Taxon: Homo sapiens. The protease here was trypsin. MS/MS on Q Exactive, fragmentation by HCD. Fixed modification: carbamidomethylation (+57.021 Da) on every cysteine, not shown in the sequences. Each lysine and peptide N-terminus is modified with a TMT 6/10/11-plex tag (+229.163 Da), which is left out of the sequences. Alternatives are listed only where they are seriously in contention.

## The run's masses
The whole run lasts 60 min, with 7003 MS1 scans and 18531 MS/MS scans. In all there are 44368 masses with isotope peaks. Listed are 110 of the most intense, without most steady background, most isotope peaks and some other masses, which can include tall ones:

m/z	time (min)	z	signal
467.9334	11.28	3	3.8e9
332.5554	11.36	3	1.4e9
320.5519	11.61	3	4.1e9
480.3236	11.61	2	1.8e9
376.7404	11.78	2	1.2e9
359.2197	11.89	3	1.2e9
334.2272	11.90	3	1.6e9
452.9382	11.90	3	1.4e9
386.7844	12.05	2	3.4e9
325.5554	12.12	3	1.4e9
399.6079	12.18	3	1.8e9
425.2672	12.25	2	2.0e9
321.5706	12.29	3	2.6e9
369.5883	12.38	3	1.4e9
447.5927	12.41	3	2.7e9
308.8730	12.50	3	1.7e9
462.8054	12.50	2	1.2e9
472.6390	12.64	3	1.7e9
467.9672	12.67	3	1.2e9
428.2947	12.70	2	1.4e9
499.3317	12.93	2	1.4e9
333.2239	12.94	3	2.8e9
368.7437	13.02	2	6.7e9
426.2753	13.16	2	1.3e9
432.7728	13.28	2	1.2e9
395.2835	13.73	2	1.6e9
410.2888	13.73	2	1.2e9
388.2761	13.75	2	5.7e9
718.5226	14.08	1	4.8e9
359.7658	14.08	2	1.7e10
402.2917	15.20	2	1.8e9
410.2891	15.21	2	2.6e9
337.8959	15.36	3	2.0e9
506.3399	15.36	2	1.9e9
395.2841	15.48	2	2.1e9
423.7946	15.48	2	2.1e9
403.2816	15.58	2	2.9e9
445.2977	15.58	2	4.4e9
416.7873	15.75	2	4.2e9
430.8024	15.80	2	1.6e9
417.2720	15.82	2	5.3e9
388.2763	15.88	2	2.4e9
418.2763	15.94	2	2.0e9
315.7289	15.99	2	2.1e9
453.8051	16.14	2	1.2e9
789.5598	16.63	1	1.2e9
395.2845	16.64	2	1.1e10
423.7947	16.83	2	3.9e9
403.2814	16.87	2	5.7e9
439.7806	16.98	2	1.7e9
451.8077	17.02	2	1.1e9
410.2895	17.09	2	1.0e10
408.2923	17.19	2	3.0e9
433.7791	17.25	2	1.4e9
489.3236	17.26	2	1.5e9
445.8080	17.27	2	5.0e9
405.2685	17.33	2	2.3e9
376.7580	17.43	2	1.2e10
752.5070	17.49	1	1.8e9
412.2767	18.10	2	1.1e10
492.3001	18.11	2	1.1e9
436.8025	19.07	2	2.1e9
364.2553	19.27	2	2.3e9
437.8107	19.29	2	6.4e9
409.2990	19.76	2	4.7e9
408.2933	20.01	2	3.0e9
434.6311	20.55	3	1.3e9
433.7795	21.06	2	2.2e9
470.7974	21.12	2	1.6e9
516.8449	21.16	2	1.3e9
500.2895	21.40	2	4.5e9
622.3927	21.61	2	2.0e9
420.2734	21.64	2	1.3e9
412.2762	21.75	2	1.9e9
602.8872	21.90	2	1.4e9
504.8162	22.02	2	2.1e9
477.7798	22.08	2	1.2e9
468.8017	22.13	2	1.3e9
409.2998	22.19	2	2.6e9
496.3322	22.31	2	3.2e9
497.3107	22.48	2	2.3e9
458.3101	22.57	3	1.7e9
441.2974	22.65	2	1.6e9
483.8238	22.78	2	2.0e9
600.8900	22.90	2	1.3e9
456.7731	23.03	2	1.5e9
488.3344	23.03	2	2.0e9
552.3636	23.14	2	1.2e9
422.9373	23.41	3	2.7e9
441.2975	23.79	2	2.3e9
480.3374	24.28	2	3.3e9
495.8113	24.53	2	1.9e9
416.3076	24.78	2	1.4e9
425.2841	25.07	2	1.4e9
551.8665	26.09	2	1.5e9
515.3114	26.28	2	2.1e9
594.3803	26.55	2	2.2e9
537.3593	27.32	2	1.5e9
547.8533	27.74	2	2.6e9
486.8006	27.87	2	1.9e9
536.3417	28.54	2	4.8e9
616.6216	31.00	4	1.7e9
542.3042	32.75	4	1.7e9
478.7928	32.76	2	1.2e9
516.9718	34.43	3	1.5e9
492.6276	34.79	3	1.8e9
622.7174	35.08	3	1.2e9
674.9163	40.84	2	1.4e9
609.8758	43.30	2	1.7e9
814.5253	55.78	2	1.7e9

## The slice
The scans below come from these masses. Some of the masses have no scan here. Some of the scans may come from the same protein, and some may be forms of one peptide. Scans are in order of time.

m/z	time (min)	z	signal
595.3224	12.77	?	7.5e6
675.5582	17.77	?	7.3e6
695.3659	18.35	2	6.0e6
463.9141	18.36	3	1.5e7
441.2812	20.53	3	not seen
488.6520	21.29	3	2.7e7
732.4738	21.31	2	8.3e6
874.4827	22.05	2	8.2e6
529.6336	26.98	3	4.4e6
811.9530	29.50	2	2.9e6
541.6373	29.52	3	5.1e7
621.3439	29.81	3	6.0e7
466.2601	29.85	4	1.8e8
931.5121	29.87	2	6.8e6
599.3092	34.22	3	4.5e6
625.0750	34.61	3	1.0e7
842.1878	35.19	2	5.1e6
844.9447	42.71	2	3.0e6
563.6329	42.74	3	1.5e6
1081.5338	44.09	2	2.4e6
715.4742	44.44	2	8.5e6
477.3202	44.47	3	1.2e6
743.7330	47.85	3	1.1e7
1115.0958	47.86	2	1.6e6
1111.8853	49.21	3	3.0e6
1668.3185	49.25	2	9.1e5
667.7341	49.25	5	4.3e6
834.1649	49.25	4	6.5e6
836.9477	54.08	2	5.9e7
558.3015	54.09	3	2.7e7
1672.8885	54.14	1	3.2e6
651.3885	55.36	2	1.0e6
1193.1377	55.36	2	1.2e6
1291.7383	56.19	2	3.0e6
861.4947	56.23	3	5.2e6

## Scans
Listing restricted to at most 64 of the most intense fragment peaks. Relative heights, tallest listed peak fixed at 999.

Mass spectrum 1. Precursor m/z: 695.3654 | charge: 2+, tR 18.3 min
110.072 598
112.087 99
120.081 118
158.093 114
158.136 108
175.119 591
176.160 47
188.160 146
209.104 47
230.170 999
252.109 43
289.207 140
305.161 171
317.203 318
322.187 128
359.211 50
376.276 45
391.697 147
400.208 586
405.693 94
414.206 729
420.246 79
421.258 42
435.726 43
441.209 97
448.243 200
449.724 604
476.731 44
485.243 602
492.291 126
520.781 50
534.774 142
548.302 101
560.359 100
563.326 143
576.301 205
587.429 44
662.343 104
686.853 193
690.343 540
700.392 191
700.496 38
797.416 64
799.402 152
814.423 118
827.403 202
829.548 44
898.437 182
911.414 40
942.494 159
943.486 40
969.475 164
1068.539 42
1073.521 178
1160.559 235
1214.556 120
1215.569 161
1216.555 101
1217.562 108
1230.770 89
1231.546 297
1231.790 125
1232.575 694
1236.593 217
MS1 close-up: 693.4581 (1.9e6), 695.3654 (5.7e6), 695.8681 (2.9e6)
Peptide candidates:
1) SMQNHAAVFR, 0.99
Source protein: Succinate dehydrogenase [ubiquinone] flavoprotein subunit, mitochondrial (SDHA, P31040)
Ions assigned:
* 230.170 = intact tag
* 414.206 = b5++
* 449.724 = b6++
* 485.243 = b7++
* 110.072 = imm. H
* 175.119 = y1+
* 690.343 = b4+
* 317.203 = b1+
* 576.301 = b3+
* 827.403 = b5+
* 448.243 = b2+
* 686.853 = precursor-NH3++
* 700.392 = y6+
* 898.437 = b6+
* 1073.521 = y9+
* 305.161 = y2-NH3+
* 969.475 = b7+
* 942.494 = y8+
* 799.402 = a5+
* 563.326 = y5+
* 534.774 = b8++
* 289.207 = a1+
* 322.187 = y2+
* 492.291 = y4+
* 120.081 = imm. F
* 814.423 = y7+
* 158.093 = y1-NH3+
* 548.302 = a3+
* 112.087 = imm. R-NH3
* 441.209 = b6-NH3++
* 405.693 = b5-NH3++
* 420.246 = a2+
* 797.416 = y7-NH3+
* 209.104 = int HA
* 476.731 = b7-NH3++
* 252.109 = int NH
* 1068.539 = b8+
* 421.258 = y3+

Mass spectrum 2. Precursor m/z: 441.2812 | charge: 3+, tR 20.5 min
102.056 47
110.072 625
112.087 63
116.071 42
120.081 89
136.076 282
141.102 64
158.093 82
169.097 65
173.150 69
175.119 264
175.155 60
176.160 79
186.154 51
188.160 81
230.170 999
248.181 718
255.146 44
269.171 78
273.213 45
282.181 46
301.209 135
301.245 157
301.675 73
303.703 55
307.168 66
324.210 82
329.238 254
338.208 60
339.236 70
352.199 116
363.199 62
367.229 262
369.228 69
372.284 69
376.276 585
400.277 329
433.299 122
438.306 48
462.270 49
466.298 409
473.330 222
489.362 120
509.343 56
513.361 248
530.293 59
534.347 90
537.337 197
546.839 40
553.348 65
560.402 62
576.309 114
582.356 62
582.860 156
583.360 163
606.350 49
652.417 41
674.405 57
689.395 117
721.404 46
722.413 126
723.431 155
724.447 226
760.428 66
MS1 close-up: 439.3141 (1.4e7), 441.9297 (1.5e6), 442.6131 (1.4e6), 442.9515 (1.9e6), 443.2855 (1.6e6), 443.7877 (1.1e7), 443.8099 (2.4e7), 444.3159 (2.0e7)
Peptide candidates:
1) VYNRAIK, 0.25
2) QGFLLTGK, 0.20
3) anything else, 0.55
Ions assigned (top candidate):
* 230.170 = intact tag
* 376.276 = y1+
* 136.076 = imm. Y
* 329.238 = b1+
* 301.245 = a1+
* 489.362 = y2+
* 112.087 = imm. R-NH3
* 560.402 = y3+
* 606.350 = b3+

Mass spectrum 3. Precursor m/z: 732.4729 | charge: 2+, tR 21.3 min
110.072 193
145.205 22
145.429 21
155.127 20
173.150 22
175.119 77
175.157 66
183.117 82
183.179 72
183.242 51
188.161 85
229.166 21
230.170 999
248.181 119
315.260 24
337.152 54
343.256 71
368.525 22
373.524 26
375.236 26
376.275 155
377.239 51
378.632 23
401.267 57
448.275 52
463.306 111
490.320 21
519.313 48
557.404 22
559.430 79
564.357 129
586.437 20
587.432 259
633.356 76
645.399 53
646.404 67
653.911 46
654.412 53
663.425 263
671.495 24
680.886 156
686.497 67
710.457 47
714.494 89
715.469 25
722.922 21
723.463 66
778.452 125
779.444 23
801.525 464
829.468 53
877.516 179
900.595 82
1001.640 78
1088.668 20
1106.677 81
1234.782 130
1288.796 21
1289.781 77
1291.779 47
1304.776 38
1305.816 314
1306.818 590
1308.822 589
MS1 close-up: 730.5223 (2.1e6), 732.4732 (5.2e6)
Peptide candidates:
1) KVDVTSK, 0.99
Source protein: Endophilin-A2 (SH3GL1, Q99961)
Ions assigned:
* 230.170 = intact tag
* 801.525 = b3+
* 663.425 = y4+
* 587.432 = b1+
* 877.516 = y6+
* 376.275 = y1+
* 564.357 = y3+
* 778.452 = y5+
* 463.306 = y2+
* 900.595 = b4+
* 559.430 = a1+
* 1001.640 = b5+
* 686.497 = b2+
* 646.404 = y4-NH3+
* 723.463 = precursor-H2O++
* 1088.668 = b6+

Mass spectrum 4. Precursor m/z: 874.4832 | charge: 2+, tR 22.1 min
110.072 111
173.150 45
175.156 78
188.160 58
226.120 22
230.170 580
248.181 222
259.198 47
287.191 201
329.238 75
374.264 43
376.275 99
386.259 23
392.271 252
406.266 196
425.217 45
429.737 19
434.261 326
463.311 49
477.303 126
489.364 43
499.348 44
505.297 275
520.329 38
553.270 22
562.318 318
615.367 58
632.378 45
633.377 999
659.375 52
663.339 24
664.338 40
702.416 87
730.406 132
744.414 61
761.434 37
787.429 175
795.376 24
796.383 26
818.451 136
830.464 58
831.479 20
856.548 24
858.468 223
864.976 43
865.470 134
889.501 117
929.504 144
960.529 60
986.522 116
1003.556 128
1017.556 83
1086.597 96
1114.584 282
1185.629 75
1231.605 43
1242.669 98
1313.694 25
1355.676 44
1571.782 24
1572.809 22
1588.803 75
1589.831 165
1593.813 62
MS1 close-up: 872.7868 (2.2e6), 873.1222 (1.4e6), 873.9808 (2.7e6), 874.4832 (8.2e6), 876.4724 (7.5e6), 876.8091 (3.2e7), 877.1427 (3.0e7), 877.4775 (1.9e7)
Peptide candidates: no confident match

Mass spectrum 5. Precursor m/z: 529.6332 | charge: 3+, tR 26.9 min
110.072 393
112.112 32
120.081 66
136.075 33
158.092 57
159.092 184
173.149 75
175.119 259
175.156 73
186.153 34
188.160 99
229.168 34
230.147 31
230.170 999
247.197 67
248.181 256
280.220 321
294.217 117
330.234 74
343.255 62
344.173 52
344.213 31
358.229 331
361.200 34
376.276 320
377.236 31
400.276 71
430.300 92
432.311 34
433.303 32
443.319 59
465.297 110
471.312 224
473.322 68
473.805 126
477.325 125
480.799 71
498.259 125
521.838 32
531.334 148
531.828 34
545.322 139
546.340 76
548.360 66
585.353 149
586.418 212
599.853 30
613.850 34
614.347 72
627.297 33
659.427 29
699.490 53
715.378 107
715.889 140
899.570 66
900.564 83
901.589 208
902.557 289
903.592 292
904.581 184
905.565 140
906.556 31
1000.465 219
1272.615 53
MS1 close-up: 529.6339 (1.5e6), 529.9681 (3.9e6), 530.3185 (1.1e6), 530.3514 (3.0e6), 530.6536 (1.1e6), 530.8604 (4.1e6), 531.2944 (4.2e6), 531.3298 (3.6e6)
Peptide candidates:
1) KPFEEHWR, 0.99
Source protein: Succinate dehydrogenase [ubiquinone] flavoprotein subunit, mitochondrial (SDHA, P31040)
Ions assigned:
* 230.170 = intact tag
* 110.072 = imm. H
* 175.119 = y1+
* 1000.465 = y7+
* 159.092 = imm. W
* 545.322 = b5++
* 498.259 = y3+
* 294.217 = b1++
* 480.799 = b4++
* 120.081 = imm. F
* 158.092 = y1-NH3+
* 344.173 = y2-NH3+
* 361.200 = y2+
* 613.850 = b6++
* 627.297 = y4+

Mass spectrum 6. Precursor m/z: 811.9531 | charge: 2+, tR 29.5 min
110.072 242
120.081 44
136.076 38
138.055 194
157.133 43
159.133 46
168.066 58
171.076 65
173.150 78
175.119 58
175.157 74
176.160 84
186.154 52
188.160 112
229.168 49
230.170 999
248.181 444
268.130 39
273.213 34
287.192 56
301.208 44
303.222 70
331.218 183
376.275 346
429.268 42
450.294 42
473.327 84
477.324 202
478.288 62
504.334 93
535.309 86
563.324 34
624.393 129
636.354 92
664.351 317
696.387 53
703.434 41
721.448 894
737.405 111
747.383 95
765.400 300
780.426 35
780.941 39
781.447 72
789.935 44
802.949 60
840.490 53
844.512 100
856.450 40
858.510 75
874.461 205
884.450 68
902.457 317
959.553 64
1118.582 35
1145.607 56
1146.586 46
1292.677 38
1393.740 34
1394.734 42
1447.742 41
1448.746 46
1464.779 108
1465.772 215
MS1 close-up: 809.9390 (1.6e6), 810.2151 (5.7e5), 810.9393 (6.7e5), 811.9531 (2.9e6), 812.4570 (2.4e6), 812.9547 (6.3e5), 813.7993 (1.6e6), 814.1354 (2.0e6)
Peptide candidates:
1) TFGETHPFTK, 0.99
Source protein: Leukotriene A-4 hydrolase (LTA4H, P09960)
Ions assigned:
* 230.170 = intact tag
* 721.448 = y4+
* 376.275 = y1+
* 664.351 = b4+
* 902.457 = b6+
* 765.400 = b5+
* 110.072 = imm. H
* 874.461 = a6+
* 477.324 = y2+
* 331.218 = b1+
* 624.393 = y3+
* 737.405 = a5+
* 747.383 = b5-H2O+
* 636.354 = a4+
* 535.309 = b3+
* 858.510 = y5+
* 303.222 = a1+
* 884.450 = b6-H2O+
* 959.553 = y6+
* 478.288 = b2+
* 802.949 = precursor-H2O++
* 1145.607 = y8+
* 840.490 = y5-H2O+
* 1146.586 = b8+
* 120.081 = imm. F
* 450.294 = a2+
* 703.434 = y4-H2O+
* 1292.677 = y9+
* 1118.582 = a8+

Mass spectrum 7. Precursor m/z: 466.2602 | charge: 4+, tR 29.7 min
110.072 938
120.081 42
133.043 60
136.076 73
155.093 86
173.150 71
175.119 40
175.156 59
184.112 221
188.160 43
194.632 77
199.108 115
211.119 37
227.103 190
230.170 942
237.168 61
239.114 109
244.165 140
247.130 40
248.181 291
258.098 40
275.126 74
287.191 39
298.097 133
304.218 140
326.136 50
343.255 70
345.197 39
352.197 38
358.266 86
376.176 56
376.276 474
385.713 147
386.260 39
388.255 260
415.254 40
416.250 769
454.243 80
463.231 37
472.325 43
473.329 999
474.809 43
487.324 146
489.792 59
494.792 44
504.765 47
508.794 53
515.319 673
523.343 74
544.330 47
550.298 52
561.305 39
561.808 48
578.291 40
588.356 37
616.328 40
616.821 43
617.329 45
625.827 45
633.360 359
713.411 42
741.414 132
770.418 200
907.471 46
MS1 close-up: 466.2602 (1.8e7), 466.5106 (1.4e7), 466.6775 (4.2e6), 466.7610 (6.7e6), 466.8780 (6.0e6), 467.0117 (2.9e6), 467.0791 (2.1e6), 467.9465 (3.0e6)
Peptide candidates:
1) WVPEITHHCPK, 0.99
Source protein: Cell division control protein 42 homolog (CDC42, P60953)
Ions assigned:
* 473.329 = y2+
* 230.170 = intact tag
* 110.072 = imm. H
* 416.250 = b1+
* 515.319 = b2+
* 376.276 = y1+
* 633.360 = y3+
* 388.255 = a1+
* 770.418 = y4+
* 227.103 = int PE
* 385.713 = y4++
* 487.324 = a2+
* 298.097 = int HC
* 741.414 = b4+
* 199.108 = int PE-CO
* 239.114 = int TH
* 358.266 = y1-H2O+
* 454.243 = y5++
* 275.126 = int HH
* 237.168 = y2++
* 133.043 = imm. C(cam)
* 376.176 = int THH
* 561.808 = y7++ isotope
* 504.765 = y6++
* 907.471 = y5+
* 625.827 = y8++
* 616.821 = y8-H2O++
* 578.291 = int PEITH
* 616.328 = y3-NH3+
* 247.130 = int HH-CO
* 561.305 = y7++
* 352.197 = int ITH
* 211.119 = int TH-CO

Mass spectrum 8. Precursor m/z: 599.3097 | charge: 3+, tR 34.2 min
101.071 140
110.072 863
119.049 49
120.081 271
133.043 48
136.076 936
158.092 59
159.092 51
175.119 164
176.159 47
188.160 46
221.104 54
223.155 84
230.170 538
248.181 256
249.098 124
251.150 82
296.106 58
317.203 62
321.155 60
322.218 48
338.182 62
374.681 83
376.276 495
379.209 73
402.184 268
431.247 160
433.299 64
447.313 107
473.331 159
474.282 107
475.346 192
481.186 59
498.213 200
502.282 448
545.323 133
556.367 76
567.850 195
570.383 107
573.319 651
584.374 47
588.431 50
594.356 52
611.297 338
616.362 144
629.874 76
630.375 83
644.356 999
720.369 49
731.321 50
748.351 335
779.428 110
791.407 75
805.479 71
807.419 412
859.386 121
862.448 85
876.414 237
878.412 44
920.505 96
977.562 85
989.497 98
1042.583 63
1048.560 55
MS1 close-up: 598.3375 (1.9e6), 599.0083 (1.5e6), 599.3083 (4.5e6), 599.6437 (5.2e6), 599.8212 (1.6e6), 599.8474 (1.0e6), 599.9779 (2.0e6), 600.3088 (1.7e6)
Peptide candidates:
1) SNAAAYLQHLCYR, 0.99
Source protein: Catenin delta-1 (CTNND1, O60716)
Ions assigned:
* 644.356 = b5+
* 136.076 = imm. Y
* 110.072 = imm. H
* 573.319 = b4+
* 230.170 = intact tag
* 502.282 = b3+
* 807.419 = b6+
* 611.297 = y4+
* 748.351 = y5+
* 876.414 = y6+
* 498.213 = y3+
* 175.119 = y1+
* 431.247 = b2+
* 616.362 = a5+
* 101.071 = imm. Q
* 545.323 = a4+
* 859.386 = y6-NH3+
* 779.428 = a6+
* 474.282 = a3+
* 989.497 = y7+
* 920.505 = b7+
* 223.155 = int HL-CO
* 374.681 = y5++
* 251.150 = int HL
* 379.209 = int LQH
* 338.182 = y2+
* 317.203 = b1+
* 321.155 = y2-NH3+
* 158.092 = y1-NH3+
* 481.186 = y3-NH3+
* 1048.560 = b8+
* 133.043 = imm. C(cam)

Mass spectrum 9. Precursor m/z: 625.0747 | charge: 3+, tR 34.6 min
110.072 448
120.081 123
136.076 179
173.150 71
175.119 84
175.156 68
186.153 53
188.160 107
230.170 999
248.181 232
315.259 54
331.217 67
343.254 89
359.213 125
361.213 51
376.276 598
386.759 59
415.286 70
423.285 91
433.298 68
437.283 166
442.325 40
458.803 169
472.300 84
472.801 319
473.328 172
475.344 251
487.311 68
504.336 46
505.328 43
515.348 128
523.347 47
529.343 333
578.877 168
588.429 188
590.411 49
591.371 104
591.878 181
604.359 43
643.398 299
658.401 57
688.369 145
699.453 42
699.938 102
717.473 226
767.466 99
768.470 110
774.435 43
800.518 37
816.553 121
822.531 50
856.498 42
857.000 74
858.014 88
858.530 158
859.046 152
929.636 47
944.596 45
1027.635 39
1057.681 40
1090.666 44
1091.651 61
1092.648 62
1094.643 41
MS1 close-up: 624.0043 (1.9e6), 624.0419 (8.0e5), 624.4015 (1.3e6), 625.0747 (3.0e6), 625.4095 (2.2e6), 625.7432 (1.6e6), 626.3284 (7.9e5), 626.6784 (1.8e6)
Peptide candidates:
1) DLEKLDLVIK, 0.80
2) anything else, 0.20
Source protein: DNA repair protein REV1 (REV1, Q9UBZ9), if the peptide is right
Ions assigned:
* 376.276 = y1+
* 529.343 = b5++
* 472.801 = b4++
* 643.398 = b7++
* 588.429 = y3+
* 816.553 = y5+
* 929.636 = y6+
* 944.596 = b4+
* 1057.681 = b5+

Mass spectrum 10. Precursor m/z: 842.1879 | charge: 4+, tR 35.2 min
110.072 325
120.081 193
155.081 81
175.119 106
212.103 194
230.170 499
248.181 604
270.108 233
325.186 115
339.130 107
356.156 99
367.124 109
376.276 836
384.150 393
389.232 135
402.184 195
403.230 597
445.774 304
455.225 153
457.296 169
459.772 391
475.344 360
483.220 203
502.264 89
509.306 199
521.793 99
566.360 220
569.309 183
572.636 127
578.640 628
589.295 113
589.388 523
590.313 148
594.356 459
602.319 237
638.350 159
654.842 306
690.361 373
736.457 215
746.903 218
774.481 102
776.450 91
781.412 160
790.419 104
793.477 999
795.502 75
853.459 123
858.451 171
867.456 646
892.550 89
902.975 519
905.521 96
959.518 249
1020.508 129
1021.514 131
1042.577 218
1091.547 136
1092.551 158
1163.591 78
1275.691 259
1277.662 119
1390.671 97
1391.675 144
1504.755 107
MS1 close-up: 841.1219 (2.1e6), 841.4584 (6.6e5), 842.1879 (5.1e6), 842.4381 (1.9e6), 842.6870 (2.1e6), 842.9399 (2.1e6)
Peptide candidates: unidentified
Several fragments fit a peptide of similar m/z: VAGHPNIVINNAAGNFISPTER (3+), giving y1+ 175.119, b3+ 457.296, y4+ 502.264, y5+ 589.295, b4+ 594.356, y9+ 1020.508, y10+ 1091.547, y13+ 1390.671

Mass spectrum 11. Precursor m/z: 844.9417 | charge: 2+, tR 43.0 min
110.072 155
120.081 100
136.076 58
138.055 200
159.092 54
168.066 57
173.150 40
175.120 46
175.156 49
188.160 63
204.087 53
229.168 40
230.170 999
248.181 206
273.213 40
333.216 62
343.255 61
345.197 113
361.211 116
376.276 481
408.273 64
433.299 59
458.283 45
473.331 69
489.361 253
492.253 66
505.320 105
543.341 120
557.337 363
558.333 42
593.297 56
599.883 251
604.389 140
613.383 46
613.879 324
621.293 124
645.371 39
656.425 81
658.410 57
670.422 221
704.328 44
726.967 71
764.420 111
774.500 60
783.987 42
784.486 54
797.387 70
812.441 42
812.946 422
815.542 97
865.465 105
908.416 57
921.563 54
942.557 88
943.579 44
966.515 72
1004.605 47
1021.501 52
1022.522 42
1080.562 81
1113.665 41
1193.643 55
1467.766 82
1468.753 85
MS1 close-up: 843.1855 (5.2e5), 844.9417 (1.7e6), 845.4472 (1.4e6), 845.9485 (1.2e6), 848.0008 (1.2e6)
Peptide candidates:
1) MMEM(ox)FGLVEK, 0.99
Source protein: Collagen alpha-1(XIV) chain (COL14A1, Q05707)
Ions assigned:
* 230.170 = intact tag
* 376.276 = y1+
* 812.946 = precursor-CH4SO++
* 604.389 = y3+
* 621.293 = b3+
* 361.211 = b1+
* 505.320 = y2+
* 120.081 = imm. F
* 492.253 = b2+
* 333.216 = a1+
* 774.500 = y5+
* 593.297 = a3+
* 921.563 = y6+
* 1021.501 = b7-CH4SO+
* 1004.605 = y7-CH4SO+
* 704.328 = b4-CH4SO+

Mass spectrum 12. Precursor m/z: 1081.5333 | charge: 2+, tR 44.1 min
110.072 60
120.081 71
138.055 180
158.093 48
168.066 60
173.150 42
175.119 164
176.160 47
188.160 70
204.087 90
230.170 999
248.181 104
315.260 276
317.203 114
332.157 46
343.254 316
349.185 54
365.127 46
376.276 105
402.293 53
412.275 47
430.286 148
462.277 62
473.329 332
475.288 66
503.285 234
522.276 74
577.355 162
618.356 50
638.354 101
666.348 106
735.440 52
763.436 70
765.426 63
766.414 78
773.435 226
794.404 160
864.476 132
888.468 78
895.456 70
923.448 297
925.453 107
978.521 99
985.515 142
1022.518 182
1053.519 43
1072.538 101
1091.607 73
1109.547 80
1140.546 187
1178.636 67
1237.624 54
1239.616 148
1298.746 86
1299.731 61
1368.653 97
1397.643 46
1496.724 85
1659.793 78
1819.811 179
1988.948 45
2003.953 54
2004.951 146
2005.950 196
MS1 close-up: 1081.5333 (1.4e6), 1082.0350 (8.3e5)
Peptide candidates:
1) ICYQEVSQCFGVLSSR, 0.99
Source protein: DNA damage-binding protein 1 (DDB1, Q16531)
Ions assigned:
* 230.170 = intact tag
* 343.254 = b1+
* 923.448 = b5+
* 315.260 = a1+
* 503.285 = b2+
* 1140.546 = y10+
* 1022.518 = b6+
* 1819.811 = y15+
* 175.119 = y1+
* 794.404 = b4+
* 1239.616 = y11+
* 925.453 = y8+
* 666.348 = b3+
* 638.354 = a3+
* 1368.653 = y12+
* 1496.724 = y13+
* 1109.547 = b7+
* 766.414 = a4+
* 1659.793 = y14+
* 120.081 = imm. F
* 895.456 = a5+
* 475.288 = a2+
* 765.426 = y7+
* 349.185 = y3+
* 618.356 = y6+
* 158.093 = y1-NH3+
* 1397.643 = b9+
* 332.157 = y3-NH3+
* 365.127 = int CFG
* 1053.519 = y9+

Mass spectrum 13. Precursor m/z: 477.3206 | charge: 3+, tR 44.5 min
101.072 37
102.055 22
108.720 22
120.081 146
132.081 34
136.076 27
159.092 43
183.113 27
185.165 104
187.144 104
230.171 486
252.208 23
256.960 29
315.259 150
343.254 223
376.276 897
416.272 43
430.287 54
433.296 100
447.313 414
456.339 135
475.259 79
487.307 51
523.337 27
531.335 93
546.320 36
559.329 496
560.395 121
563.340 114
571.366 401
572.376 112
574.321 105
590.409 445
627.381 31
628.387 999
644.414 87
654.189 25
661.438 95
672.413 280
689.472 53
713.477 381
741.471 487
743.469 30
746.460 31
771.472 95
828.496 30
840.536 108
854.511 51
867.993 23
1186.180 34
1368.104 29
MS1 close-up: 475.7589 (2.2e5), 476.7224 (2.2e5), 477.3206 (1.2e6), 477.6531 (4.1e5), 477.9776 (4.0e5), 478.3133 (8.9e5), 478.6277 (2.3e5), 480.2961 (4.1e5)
Peptide candidates:
1) LIDGIVLTK, 0.99
Source protein: Signal recognition particle receptor subunit alpha (SRPRA, P08240)
Ions assigned:
* 628.387 = b4+
* 376.276 = y1+
* 741.471 = b5+
* 230.171 = intact tag
* 590.409 = y3+
* 571.366 = b3+
* 713.477 = a5+
* 343.254 = b1+
* 315.259 = a1+
* 456.339 = b2+
* 840.536 = b6+
* 689.472 = y4+

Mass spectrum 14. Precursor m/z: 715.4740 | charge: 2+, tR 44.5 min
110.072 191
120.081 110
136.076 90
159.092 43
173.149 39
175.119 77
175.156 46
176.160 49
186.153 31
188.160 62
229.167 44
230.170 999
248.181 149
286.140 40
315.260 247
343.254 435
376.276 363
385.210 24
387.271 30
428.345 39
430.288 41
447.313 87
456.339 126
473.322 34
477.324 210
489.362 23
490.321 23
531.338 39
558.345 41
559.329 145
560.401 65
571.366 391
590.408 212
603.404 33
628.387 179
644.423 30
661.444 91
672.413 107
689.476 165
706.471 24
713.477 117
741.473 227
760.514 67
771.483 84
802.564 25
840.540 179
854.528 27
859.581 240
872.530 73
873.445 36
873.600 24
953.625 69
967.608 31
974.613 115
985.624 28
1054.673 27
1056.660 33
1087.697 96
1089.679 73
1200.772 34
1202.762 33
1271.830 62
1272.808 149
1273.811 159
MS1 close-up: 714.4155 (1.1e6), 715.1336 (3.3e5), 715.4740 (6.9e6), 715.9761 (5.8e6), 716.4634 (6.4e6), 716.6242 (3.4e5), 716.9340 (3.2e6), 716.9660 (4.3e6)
Same neutral mass as scan 13, in a different charge state and at about the same time. Recurring here: scan 13's b2+, b3+, b4+, b5+, b6+, y1+, y3+ and y4+.
Peptide candidates:
1) LIDGIVLTK, 0.99
Source protein: Signal recognition particle receptor subunit alpha (SRPRA, P08240)
Ions assigned:
* 230.170 = intact tag
* 343.254 = b1+
* 571.366 = b3+
* 376.276 = y1+
* 315.260 = a1+
* 859.581 = y6+
* 741.473 = b5+
* 590.408 = y3+
* 477.324 = y2+
* 628.387 = b4+
* 840.540 = b6+
* 689.476 = y4+
* 456.339 = b2+
* 713.477 = a5+
* 974.613 = y7+
* 1087.697 = y8+
* 953.625 = b7+
* 286.140 = int IDG
* 428.345 = a2+
* 1054.673 = b8+
* 802.564 = y5+
* 706.471 = precursor-H2O++
* 385.210 = int DGIV
Likely interfering peptide: LSEIVTLAK (2+), giving b2+ 430.288, y2+ 447.313, b3+ 559.329, y3+ 560.401, y4+ 661.444, b4+ 672.413, y5+ 760.514, b5+ 771.483, b6+ 872.530, y6+ 873.600, y8+ 1089.679

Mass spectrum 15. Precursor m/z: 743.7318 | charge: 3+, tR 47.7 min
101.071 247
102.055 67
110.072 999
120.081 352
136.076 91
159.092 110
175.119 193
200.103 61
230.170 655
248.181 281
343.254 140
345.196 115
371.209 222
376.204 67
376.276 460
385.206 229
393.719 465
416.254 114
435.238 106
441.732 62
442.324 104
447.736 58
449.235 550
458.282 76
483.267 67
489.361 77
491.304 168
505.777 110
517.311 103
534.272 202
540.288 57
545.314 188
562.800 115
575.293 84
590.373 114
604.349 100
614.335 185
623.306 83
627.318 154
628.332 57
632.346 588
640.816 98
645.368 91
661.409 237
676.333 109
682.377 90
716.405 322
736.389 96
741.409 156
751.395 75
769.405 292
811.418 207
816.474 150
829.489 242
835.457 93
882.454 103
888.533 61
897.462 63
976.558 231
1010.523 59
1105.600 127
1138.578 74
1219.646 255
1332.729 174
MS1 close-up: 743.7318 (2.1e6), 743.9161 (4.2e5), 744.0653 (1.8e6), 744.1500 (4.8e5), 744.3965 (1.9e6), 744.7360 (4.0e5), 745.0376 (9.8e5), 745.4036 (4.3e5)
Peptide candidates:
1) DLSSHQLNEFLAQTLQR, 0.99
Source protein: Leukotriene A-4 hydrolase (LTA4H, P09960)
Ions assigned:
* 110.072 = imm. H
* 230.170 = intact tag
* 632.346 = b4+
* 449.235 = b6++
* 120.081 = imm. F
* 716.405 = y6+
* 769.405 = b5+
* 1219.646 = y10+
* 101.071 = imm. Q
* 829.489 = y7+
* 976.558 = y8+
* 385.206 = b5++
* 175.119 = y1+
* 545.314 = b3+
* 614.335 = b4-H2O+
* 1332.729 = y11+
* 741.409 = a5+
* 627.318 = b9++
* 1105.600 = y9+
* 345.196 = b1+
* 562.800 = b8++
* 505.777 = b7++
* 517.311 = y4+
* 604.349 = a4+
* 645.368 = y5+
* 458.282 = b2+
* 751.395 = b5-H2O+
* 102.055 = imm. E
* 376.204 = b5-H2O++
* 897.462 = b6+
* 200.103 = int AQ

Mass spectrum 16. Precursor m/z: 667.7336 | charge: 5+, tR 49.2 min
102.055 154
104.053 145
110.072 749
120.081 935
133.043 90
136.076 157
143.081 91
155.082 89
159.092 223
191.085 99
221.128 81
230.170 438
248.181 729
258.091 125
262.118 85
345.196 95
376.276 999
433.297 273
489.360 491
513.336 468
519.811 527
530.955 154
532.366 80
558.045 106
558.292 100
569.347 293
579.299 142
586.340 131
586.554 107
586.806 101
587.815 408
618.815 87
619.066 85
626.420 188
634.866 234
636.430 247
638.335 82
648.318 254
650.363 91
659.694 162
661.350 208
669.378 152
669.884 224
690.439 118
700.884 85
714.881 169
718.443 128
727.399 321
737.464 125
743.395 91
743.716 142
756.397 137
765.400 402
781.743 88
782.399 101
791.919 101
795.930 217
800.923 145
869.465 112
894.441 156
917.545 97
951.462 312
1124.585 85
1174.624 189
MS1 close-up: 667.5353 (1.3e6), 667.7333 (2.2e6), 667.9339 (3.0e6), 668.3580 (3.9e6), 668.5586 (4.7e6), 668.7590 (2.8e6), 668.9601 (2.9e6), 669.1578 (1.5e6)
Peptide candidates:
1) DFSSVEGVSMEPGTFNVFPCYQLHK as its M+1 isotope, 0.85
2) anything else, 0.15
Source protein: Collagen alpha-1(XIV) chain (COL14A1, Q05707)
Ions assigned:
* 376.276 = y1+
* 120.081 = imm. F
* 110.072 = imm. H
* 513.336 = y2+
* 230.170 = intact tag
* 587.815 = y7++
* 765.400 = b5+
* 951.462 = b7+
* 648.318 = b4-H2O+
* 661.350 = y8++
* 1174.624 = y7+
* 626.420 = y3+
* 136.076 = imm. Y
* 894.441 = b6+
* 102.055 = imm. E
* 104.053 = imm. M
* 579.299 = b3+
* 258.091 = int PC
* 917.545 = y5+
* 345.196 = b1+
* 133.043 = imm. C(cam)
* 155.082 = int PG
* 262.118 = int FN

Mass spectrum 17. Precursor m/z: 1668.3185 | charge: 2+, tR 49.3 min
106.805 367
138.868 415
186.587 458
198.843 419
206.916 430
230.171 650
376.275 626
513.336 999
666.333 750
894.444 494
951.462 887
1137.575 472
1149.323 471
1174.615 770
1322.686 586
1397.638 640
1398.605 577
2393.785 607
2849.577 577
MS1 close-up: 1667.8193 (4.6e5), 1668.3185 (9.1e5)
Peptide candidates:
1) DFSSVEGVSMEPGTFNVFPCYQLHK as its M+2 isotope, 0.55
2) DFSSVEGVSMEPGTFN(deam)VFPCYQLHK as its M+1 isotope, 0.30
3) DFSSVEGVSMEPGTFNVFPCYQ(deam)LHK as its M+1 isotope, 0.05
Source protein: Collagen alpha-1(XIV) chain (COL14A1, Q05707)
Ions assigned (top candidate):
* 513.336 = y2+
* 951.462 = b7+
* 1174.615 = y7+
* 666.333 = b4+
* 230.171 = intact tag
* 1397.638 = b11+
* 376.275 = y1+
* 894.444 = b6+
* 1137.575 = b9+

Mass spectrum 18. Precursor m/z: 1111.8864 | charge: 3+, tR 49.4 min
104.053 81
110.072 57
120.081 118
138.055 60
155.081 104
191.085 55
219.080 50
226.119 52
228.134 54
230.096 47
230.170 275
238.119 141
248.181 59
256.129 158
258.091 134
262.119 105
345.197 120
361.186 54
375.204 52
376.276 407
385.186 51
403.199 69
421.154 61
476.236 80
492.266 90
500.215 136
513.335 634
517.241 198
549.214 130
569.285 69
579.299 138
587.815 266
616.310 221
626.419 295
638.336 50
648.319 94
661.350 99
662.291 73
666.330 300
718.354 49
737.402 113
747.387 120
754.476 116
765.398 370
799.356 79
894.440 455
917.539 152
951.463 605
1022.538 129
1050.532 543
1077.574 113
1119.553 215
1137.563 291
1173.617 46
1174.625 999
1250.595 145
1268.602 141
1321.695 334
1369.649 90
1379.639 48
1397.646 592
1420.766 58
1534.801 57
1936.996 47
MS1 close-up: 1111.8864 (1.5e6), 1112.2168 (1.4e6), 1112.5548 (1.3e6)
Peptide candidates:
1) DFSSVEGVSMEPGTFNVFPCYQLHK, 0.99
Source protein: Collagen alpha-1(XIV) chain (COL14A1, Q05707)
Ions assigned:
* 1174.625 = y7+
* 513.335 = y2+
* 951.463 = b7+
* 1397.646 = b11+
* 1050.532 = b8+
* 894.440 = b6+
* 376.276 = y1+
* 765.398 = b5+
* 1321.695 = y8+
* 666.330 = b4+
* 626.419 = y3+
* 1137.563 = b9+
* 230.170 = intact tag
* 587.815 = y7++
* 616.310 = int PGTFNV
* 1119.553 = b9-H2O+
* 517.241 = int PGTFN
* 256.129 = int PGT
* 917.539 = y5+
* 1250.595 = b10-H2O+
* 238.119 = int PGT-H2O
* 1268.602 = b10+
* 579.299 = b3+
* 258.091 = int PC
* 549.214 = int PCYQ
* 1022.538 = a8+
* 747.387 = b5-H2O+
* 345.197 = b1+
* 120.081 = imm. F
* 754.476 = y4+
* 1077.574 = y6+
* 737.402 = a5+
* 262.119 = int FN
* 155.081 = int PG
* 661.350 = y8++
* 648.319 = b4-H2O+
* 1369.649 = a11+
* 492.266 = b2+
* 104.053 = imm. M
* 799.356 = int PCYQLH
* 403.199 = int PGTF
* 421.154 = int PCY
* 1420.766 = y9+
* 110.072 = imm. H
* 1534.801 = y10+
* 191.085 = int SM-CO
* 361.186 = int FNV
* 219.080 = int SM
* 638.336 = a4+
* 1379.639 = b11-H2O+
* 1936.996 = y14+
* 230.096 = int PC-CO

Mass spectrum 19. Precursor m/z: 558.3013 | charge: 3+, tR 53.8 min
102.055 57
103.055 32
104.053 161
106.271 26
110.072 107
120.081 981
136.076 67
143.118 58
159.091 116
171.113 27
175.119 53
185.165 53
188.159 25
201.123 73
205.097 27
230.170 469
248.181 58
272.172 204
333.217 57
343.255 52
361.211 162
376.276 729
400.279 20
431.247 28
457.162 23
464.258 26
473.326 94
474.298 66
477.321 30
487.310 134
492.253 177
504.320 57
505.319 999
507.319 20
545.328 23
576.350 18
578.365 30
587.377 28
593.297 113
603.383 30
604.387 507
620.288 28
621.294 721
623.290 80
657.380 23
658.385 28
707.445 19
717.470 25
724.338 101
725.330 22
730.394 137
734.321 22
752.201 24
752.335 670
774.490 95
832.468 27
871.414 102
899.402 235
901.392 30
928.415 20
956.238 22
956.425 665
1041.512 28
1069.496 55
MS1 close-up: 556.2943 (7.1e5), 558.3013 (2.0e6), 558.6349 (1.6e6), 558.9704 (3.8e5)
Compared with scan 11, the neutral mass is about 15.99 Da lighter. Shared peaks include that scan's b1+, b2+, b3+, y1+, y2+, y3+ and y5+.
Peptide candidates:
1) MMEMFGLVEK, 0.99
Source protein: Collagen alpha-1(XIV) chain (COL14A1, Q05707)
Ions assigned:
* 505.319 = y2+
* 120.081 = imm. F
* 376.276 = y1+
* 621.294 = b3+
* 752.335 = b4+
* 956.425 = b6+
* 604.387 = y3+
* 230.170 = intact tag
* 899.402 = b5+
* 492.253 = b2+
* 361.211 = b1+
* 104.053 = imm. M
* 487.310 = y2-H2O+
* 593.297 = a3+
* 871.414 = a5+
* 724.338 = a4+
* 774.490 = y5+
* 143.118 = int GL-CO
* 333.217 = a1+
* 102.055 = imm. E
* 205.097 = int FG
* 171.113 = int GL
* 464.258 = a2+
* 717.470 = y4+
* 734.321 = b4-H2O+

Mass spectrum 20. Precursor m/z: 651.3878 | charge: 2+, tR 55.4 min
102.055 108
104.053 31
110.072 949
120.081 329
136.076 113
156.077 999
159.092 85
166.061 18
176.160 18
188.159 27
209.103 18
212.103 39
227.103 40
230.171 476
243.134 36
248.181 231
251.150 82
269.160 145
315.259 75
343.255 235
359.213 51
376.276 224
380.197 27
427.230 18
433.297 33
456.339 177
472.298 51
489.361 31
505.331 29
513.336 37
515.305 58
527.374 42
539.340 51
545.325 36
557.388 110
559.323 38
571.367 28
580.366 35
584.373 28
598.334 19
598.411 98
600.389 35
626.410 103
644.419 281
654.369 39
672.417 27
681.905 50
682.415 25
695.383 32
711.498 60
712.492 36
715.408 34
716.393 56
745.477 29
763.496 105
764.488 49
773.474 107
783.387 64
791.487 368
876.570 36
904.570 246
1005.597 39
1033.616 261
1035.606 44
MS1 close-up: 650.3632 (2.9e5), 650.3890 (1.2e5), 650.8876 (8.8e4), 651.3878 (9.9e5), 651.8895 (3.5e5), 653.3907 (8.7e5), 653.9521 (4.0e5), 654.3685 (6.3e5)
Peptide candidates:
1) LITSFLELH, 0.99
Source protein: Cytochrome b-245 chaperone 1 (CYBC1, Q9BQA9)
Ions assigned:
* 156.077 = y1+
* 110.072 = imm. H
* 230.171 = intact tag
* 791.487 = b5+
* 120.081 = imm. F
* 644.419 = b4+
* 1033.616 = b7+
* 904.570 = b6+
* 343.255 = b1+
* 456.339 = b2+
* 269.160 = y2+
* 557.388 = b3+
* 102.055 = imm. E
* 773.474 = b5-H2O+
* 763.496 = a5+
* 626.410 = b4-H2O+
* 251.150 = y2-H2O+
* 315.259 = a1+
* 243.134 = int LE
* 380.197 = y3-H2O+

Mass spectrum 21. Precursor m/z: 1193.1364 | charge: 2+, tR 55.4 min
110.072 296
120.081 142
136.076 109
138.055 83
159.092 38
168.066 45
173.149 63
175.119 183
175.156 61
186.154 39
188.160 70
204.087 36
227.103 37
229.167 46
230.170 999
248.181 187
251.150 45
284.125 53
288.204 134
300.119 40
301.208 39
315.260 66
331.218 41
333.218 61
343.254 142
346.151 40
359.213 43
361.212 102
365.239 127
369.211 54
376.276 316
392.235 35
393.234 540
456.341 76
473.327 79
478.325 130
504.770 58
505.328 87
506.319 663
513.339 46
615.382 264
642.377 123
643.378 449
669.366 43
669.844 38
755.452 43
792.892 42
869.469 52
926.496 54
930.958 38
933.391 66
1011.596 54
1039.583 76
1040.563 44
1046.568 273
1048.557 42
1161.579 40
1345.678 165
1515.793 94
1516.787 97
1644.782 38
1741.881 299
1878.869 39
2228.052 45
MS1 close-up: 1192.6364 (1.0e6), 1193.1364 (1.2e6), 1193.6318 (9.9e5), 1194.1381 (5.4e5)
Peptide candidates:
1) YLHPEGLPSDYTISFLFR as its M+1 isotope, 0.99
Source protein: Collagen alpha-1(XIV) chain (COL14A1, Q05707)
Ions assigned:
* 230.170 = intact tag
* 506.319 = b2+
* 393.234 = b1+
* 643.378 = b3+
* 1741.881 = y15+
* 110.072 = imm. H
* 1046.568 = y8+
* 615.382 = a3+
* 175.119 = y1+
* 1345.678 = y11+
* 120.081 = imm. F
* 478.325 = a2+
* 365.239 = a1+
* 136.076 = imm. Y
* 1516.787 = y13+ isotope
* 1515.793 = y13+
* 1039.583 = b7+
* 926.496 = b6+
* 284.125 = int PEG
* 869.469 = b5+
* 251.150 = int LH
* 669.366 = y5+
* 792.892 = b12-H2O++
* 300.119 = int PSD
* 669.844 = b10++
* 227.103 = int PE

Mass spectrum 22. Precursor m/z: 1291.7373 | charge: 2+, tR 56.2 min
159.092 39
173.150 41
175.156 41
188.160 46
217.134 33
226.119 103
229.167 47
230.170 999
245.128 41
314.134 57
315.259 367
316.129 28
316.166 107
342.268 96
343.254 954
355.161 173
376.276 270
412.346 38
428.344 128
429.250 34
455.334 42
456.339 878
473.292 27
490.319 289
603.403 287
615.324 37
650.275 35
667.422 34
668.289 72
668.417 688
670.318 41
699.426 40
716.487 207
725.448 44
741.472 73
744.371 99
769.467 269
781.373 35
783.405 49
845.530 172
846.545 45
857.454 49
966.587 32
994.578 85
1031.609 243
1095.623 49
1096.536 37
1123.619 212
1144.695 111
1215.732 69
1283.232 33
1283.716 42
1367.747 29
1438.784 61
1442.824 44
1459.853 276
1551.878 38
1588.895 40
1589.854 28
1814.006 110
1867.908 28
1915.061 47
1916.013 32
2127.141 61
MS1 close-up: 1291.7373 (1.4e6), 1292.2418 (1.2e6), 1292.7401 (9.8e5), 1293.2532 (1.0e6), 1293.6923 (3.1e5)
Peptide candidates:
1) ILPDTPQEPFALWEILNK, 0.99
Source protein: Collagen alpha-1(XIV) chain (COL14A1, Q05707)
Ions assigned:
* 230.170 = intact tag
* 343.254 = b1+
* 456.339 = b2+
* 668.417 = b4+
* 315.259 = a1+
* 490.319 = y2+
* 603.403 = y3+
* 1459.853 = y10+
* 376.276 = y1+
* 769.467 = b5+
* 1031.609 = y6+
* 1123.619 = b8+
* 716.487 = y4+
* 355.161 = int PQE
* 845.530 = y5+
* 428.344 = a2+
* 1144.695 = y7+
* 1814.006 = y13+
* 316.166 = int PFA
* 226.119 = int PQ
* 744.371 = int PFALWE
* 994.578 = b7+
* 741.472 = a5+
* 668.289 = int PDTPQE
* 1215.732 = y8+
* 2127.141 = y16+
* 1438.784 = b11+
* 314.134 = int PDT
* 1095.623 = a8+
* 1915.061 = y14+
* 1442.824 = y10-NH3+
* 670.318 = int PQEPFA
* 245.128 = int PF
* 1588.895 = y11+
* 159.092 = imm. W
* 429.250 = int PFAL
* 217.134 = int PF-CO
* 1283.232 = precursor-NH3++
* 966.587 = a7+
* 1367.747 = b10+
* 316.129 = int WE
* 473.292 = y2-NH3+

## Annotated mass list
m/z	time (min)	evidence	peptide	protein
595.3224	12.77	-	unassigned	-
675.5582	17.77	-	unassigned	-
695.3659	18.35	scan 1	SMQNHAAVFR	SDHA
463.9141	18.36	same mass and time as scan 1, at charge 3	SMQNHAAVFR	SDHA
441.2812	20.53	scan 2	VYNRAIK (only a guess)	-
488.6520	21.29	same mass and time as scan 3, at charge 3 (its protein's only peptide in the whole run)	KVDVTSK	SH3GL1 (rests on one peptide)
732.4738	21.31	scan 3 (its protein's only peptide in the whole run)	KVDVTSK	SH3GL1 (rests on one peptide)
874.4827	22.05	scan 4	unassigned	-
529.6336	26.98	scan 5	KPFEEHWR	SDHA
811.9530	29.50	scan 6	TFGETHPFTK	LTA4H
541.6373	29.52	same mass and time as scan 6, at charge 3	TFGETHPFTK	LTA4H
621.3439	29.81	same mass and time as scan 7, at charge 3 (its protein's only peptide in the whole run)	WVPEITHHCPK	CDC42 (rests on one peptide)
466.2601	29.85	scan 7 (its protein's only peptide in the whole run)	WVPEITHHCPK	CDC42 (rests on one peptide)
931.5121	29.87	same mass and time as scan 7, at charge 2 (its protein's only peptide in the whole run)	WVPEITHHCPK	CDC42 (rests on one peptide)
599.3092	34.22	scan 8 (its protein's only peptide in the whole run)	SNAAAYLQHLCYR	CTNND1 (rests on one peptide)
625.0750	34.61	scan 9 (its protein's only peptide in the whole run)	DLEKLDLVIK (uncertain)	REV1, if the peptide is right (rests on one peptide)
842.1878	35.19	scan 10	unassigned	-
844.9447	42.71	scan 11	MMEM(ox)FGLVEK	COL14A1
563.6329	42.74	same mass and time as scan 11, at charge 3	MMEM(ox)FGLVEK	COL14A1
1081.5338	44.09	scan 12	ICYQEVSQCFGVLSSR	DDB1
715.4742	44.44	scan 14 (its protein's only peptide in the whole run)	LIDGIVLTK	SRPRA (rests on one peptide)
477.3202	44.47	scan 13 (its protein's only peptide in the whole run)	LIDGIVLTK	SRPRA (rests on one peptide)
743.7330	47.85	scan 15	DLSSHQLNEFLAQTLQR	LTA4H
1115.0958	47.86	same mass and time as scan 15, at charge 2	DLSSHQLNEFLAQTLQR	LTA4H
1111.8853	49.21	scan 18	DFSSVEGVSMEPGTFNVFPCYQLHK	COL14A1
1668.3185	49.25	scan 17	DFSSVEGVSMEPGTFNVFPCYQLHK as its M+2 isotope (uncertain)	COL14A1
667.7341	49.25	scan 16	DFSSVEGVSMEPGTFNVFPCYQLHK as its M+1 isotope	COL14A1
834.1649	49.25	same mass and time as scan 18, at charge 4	DFSSVEGVSMEPGTFNVFPCYQLHK	COL14A1
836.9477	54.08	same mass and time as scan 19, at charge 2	MMEMFGLVEK	COL14A1
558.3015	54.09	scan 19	MMEMFGLVEK	COL14A1
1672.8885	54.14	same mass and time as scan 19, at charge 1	MMEMFGLVEK	COL14A1
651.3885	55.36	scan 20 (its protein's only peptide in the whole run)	LITSFLELH	CYBC1 (rests on one peptide)
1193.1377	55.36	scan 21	YLHPEGLPSDYTISFLFR as its M+1 isotope	COL14A1
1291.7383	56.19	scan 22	ILPDTPQEPFALWEILNK	COL14A1
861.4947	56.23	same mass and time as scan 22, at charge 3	ILPDTPQEPFALWEILNK	COL14A1

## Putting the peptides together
- Scans 1 and 5: 2 peptides of Succinate dehydrogenase [ubiquinone] flavoprotein subunit, mitochondrial (SDHA, P31040). These scans cover residues 518-527 and 616-623 of its 664 residues.
- Scans 6 and 15: 2 peptides of Leukotriene A-4 hydrolase (LTA4H, P09960). These scans cover residues 356-365 and 494-510 of its 611 residues.
- Scans 11, 16, 17, 18, 19, 21 and 22: 4 peptides of Collagen alpha-1(XIV) chain (COL14A1, Q05707). These scans cover residues 1232-1266 and 1276-1311 of its 1796 residues.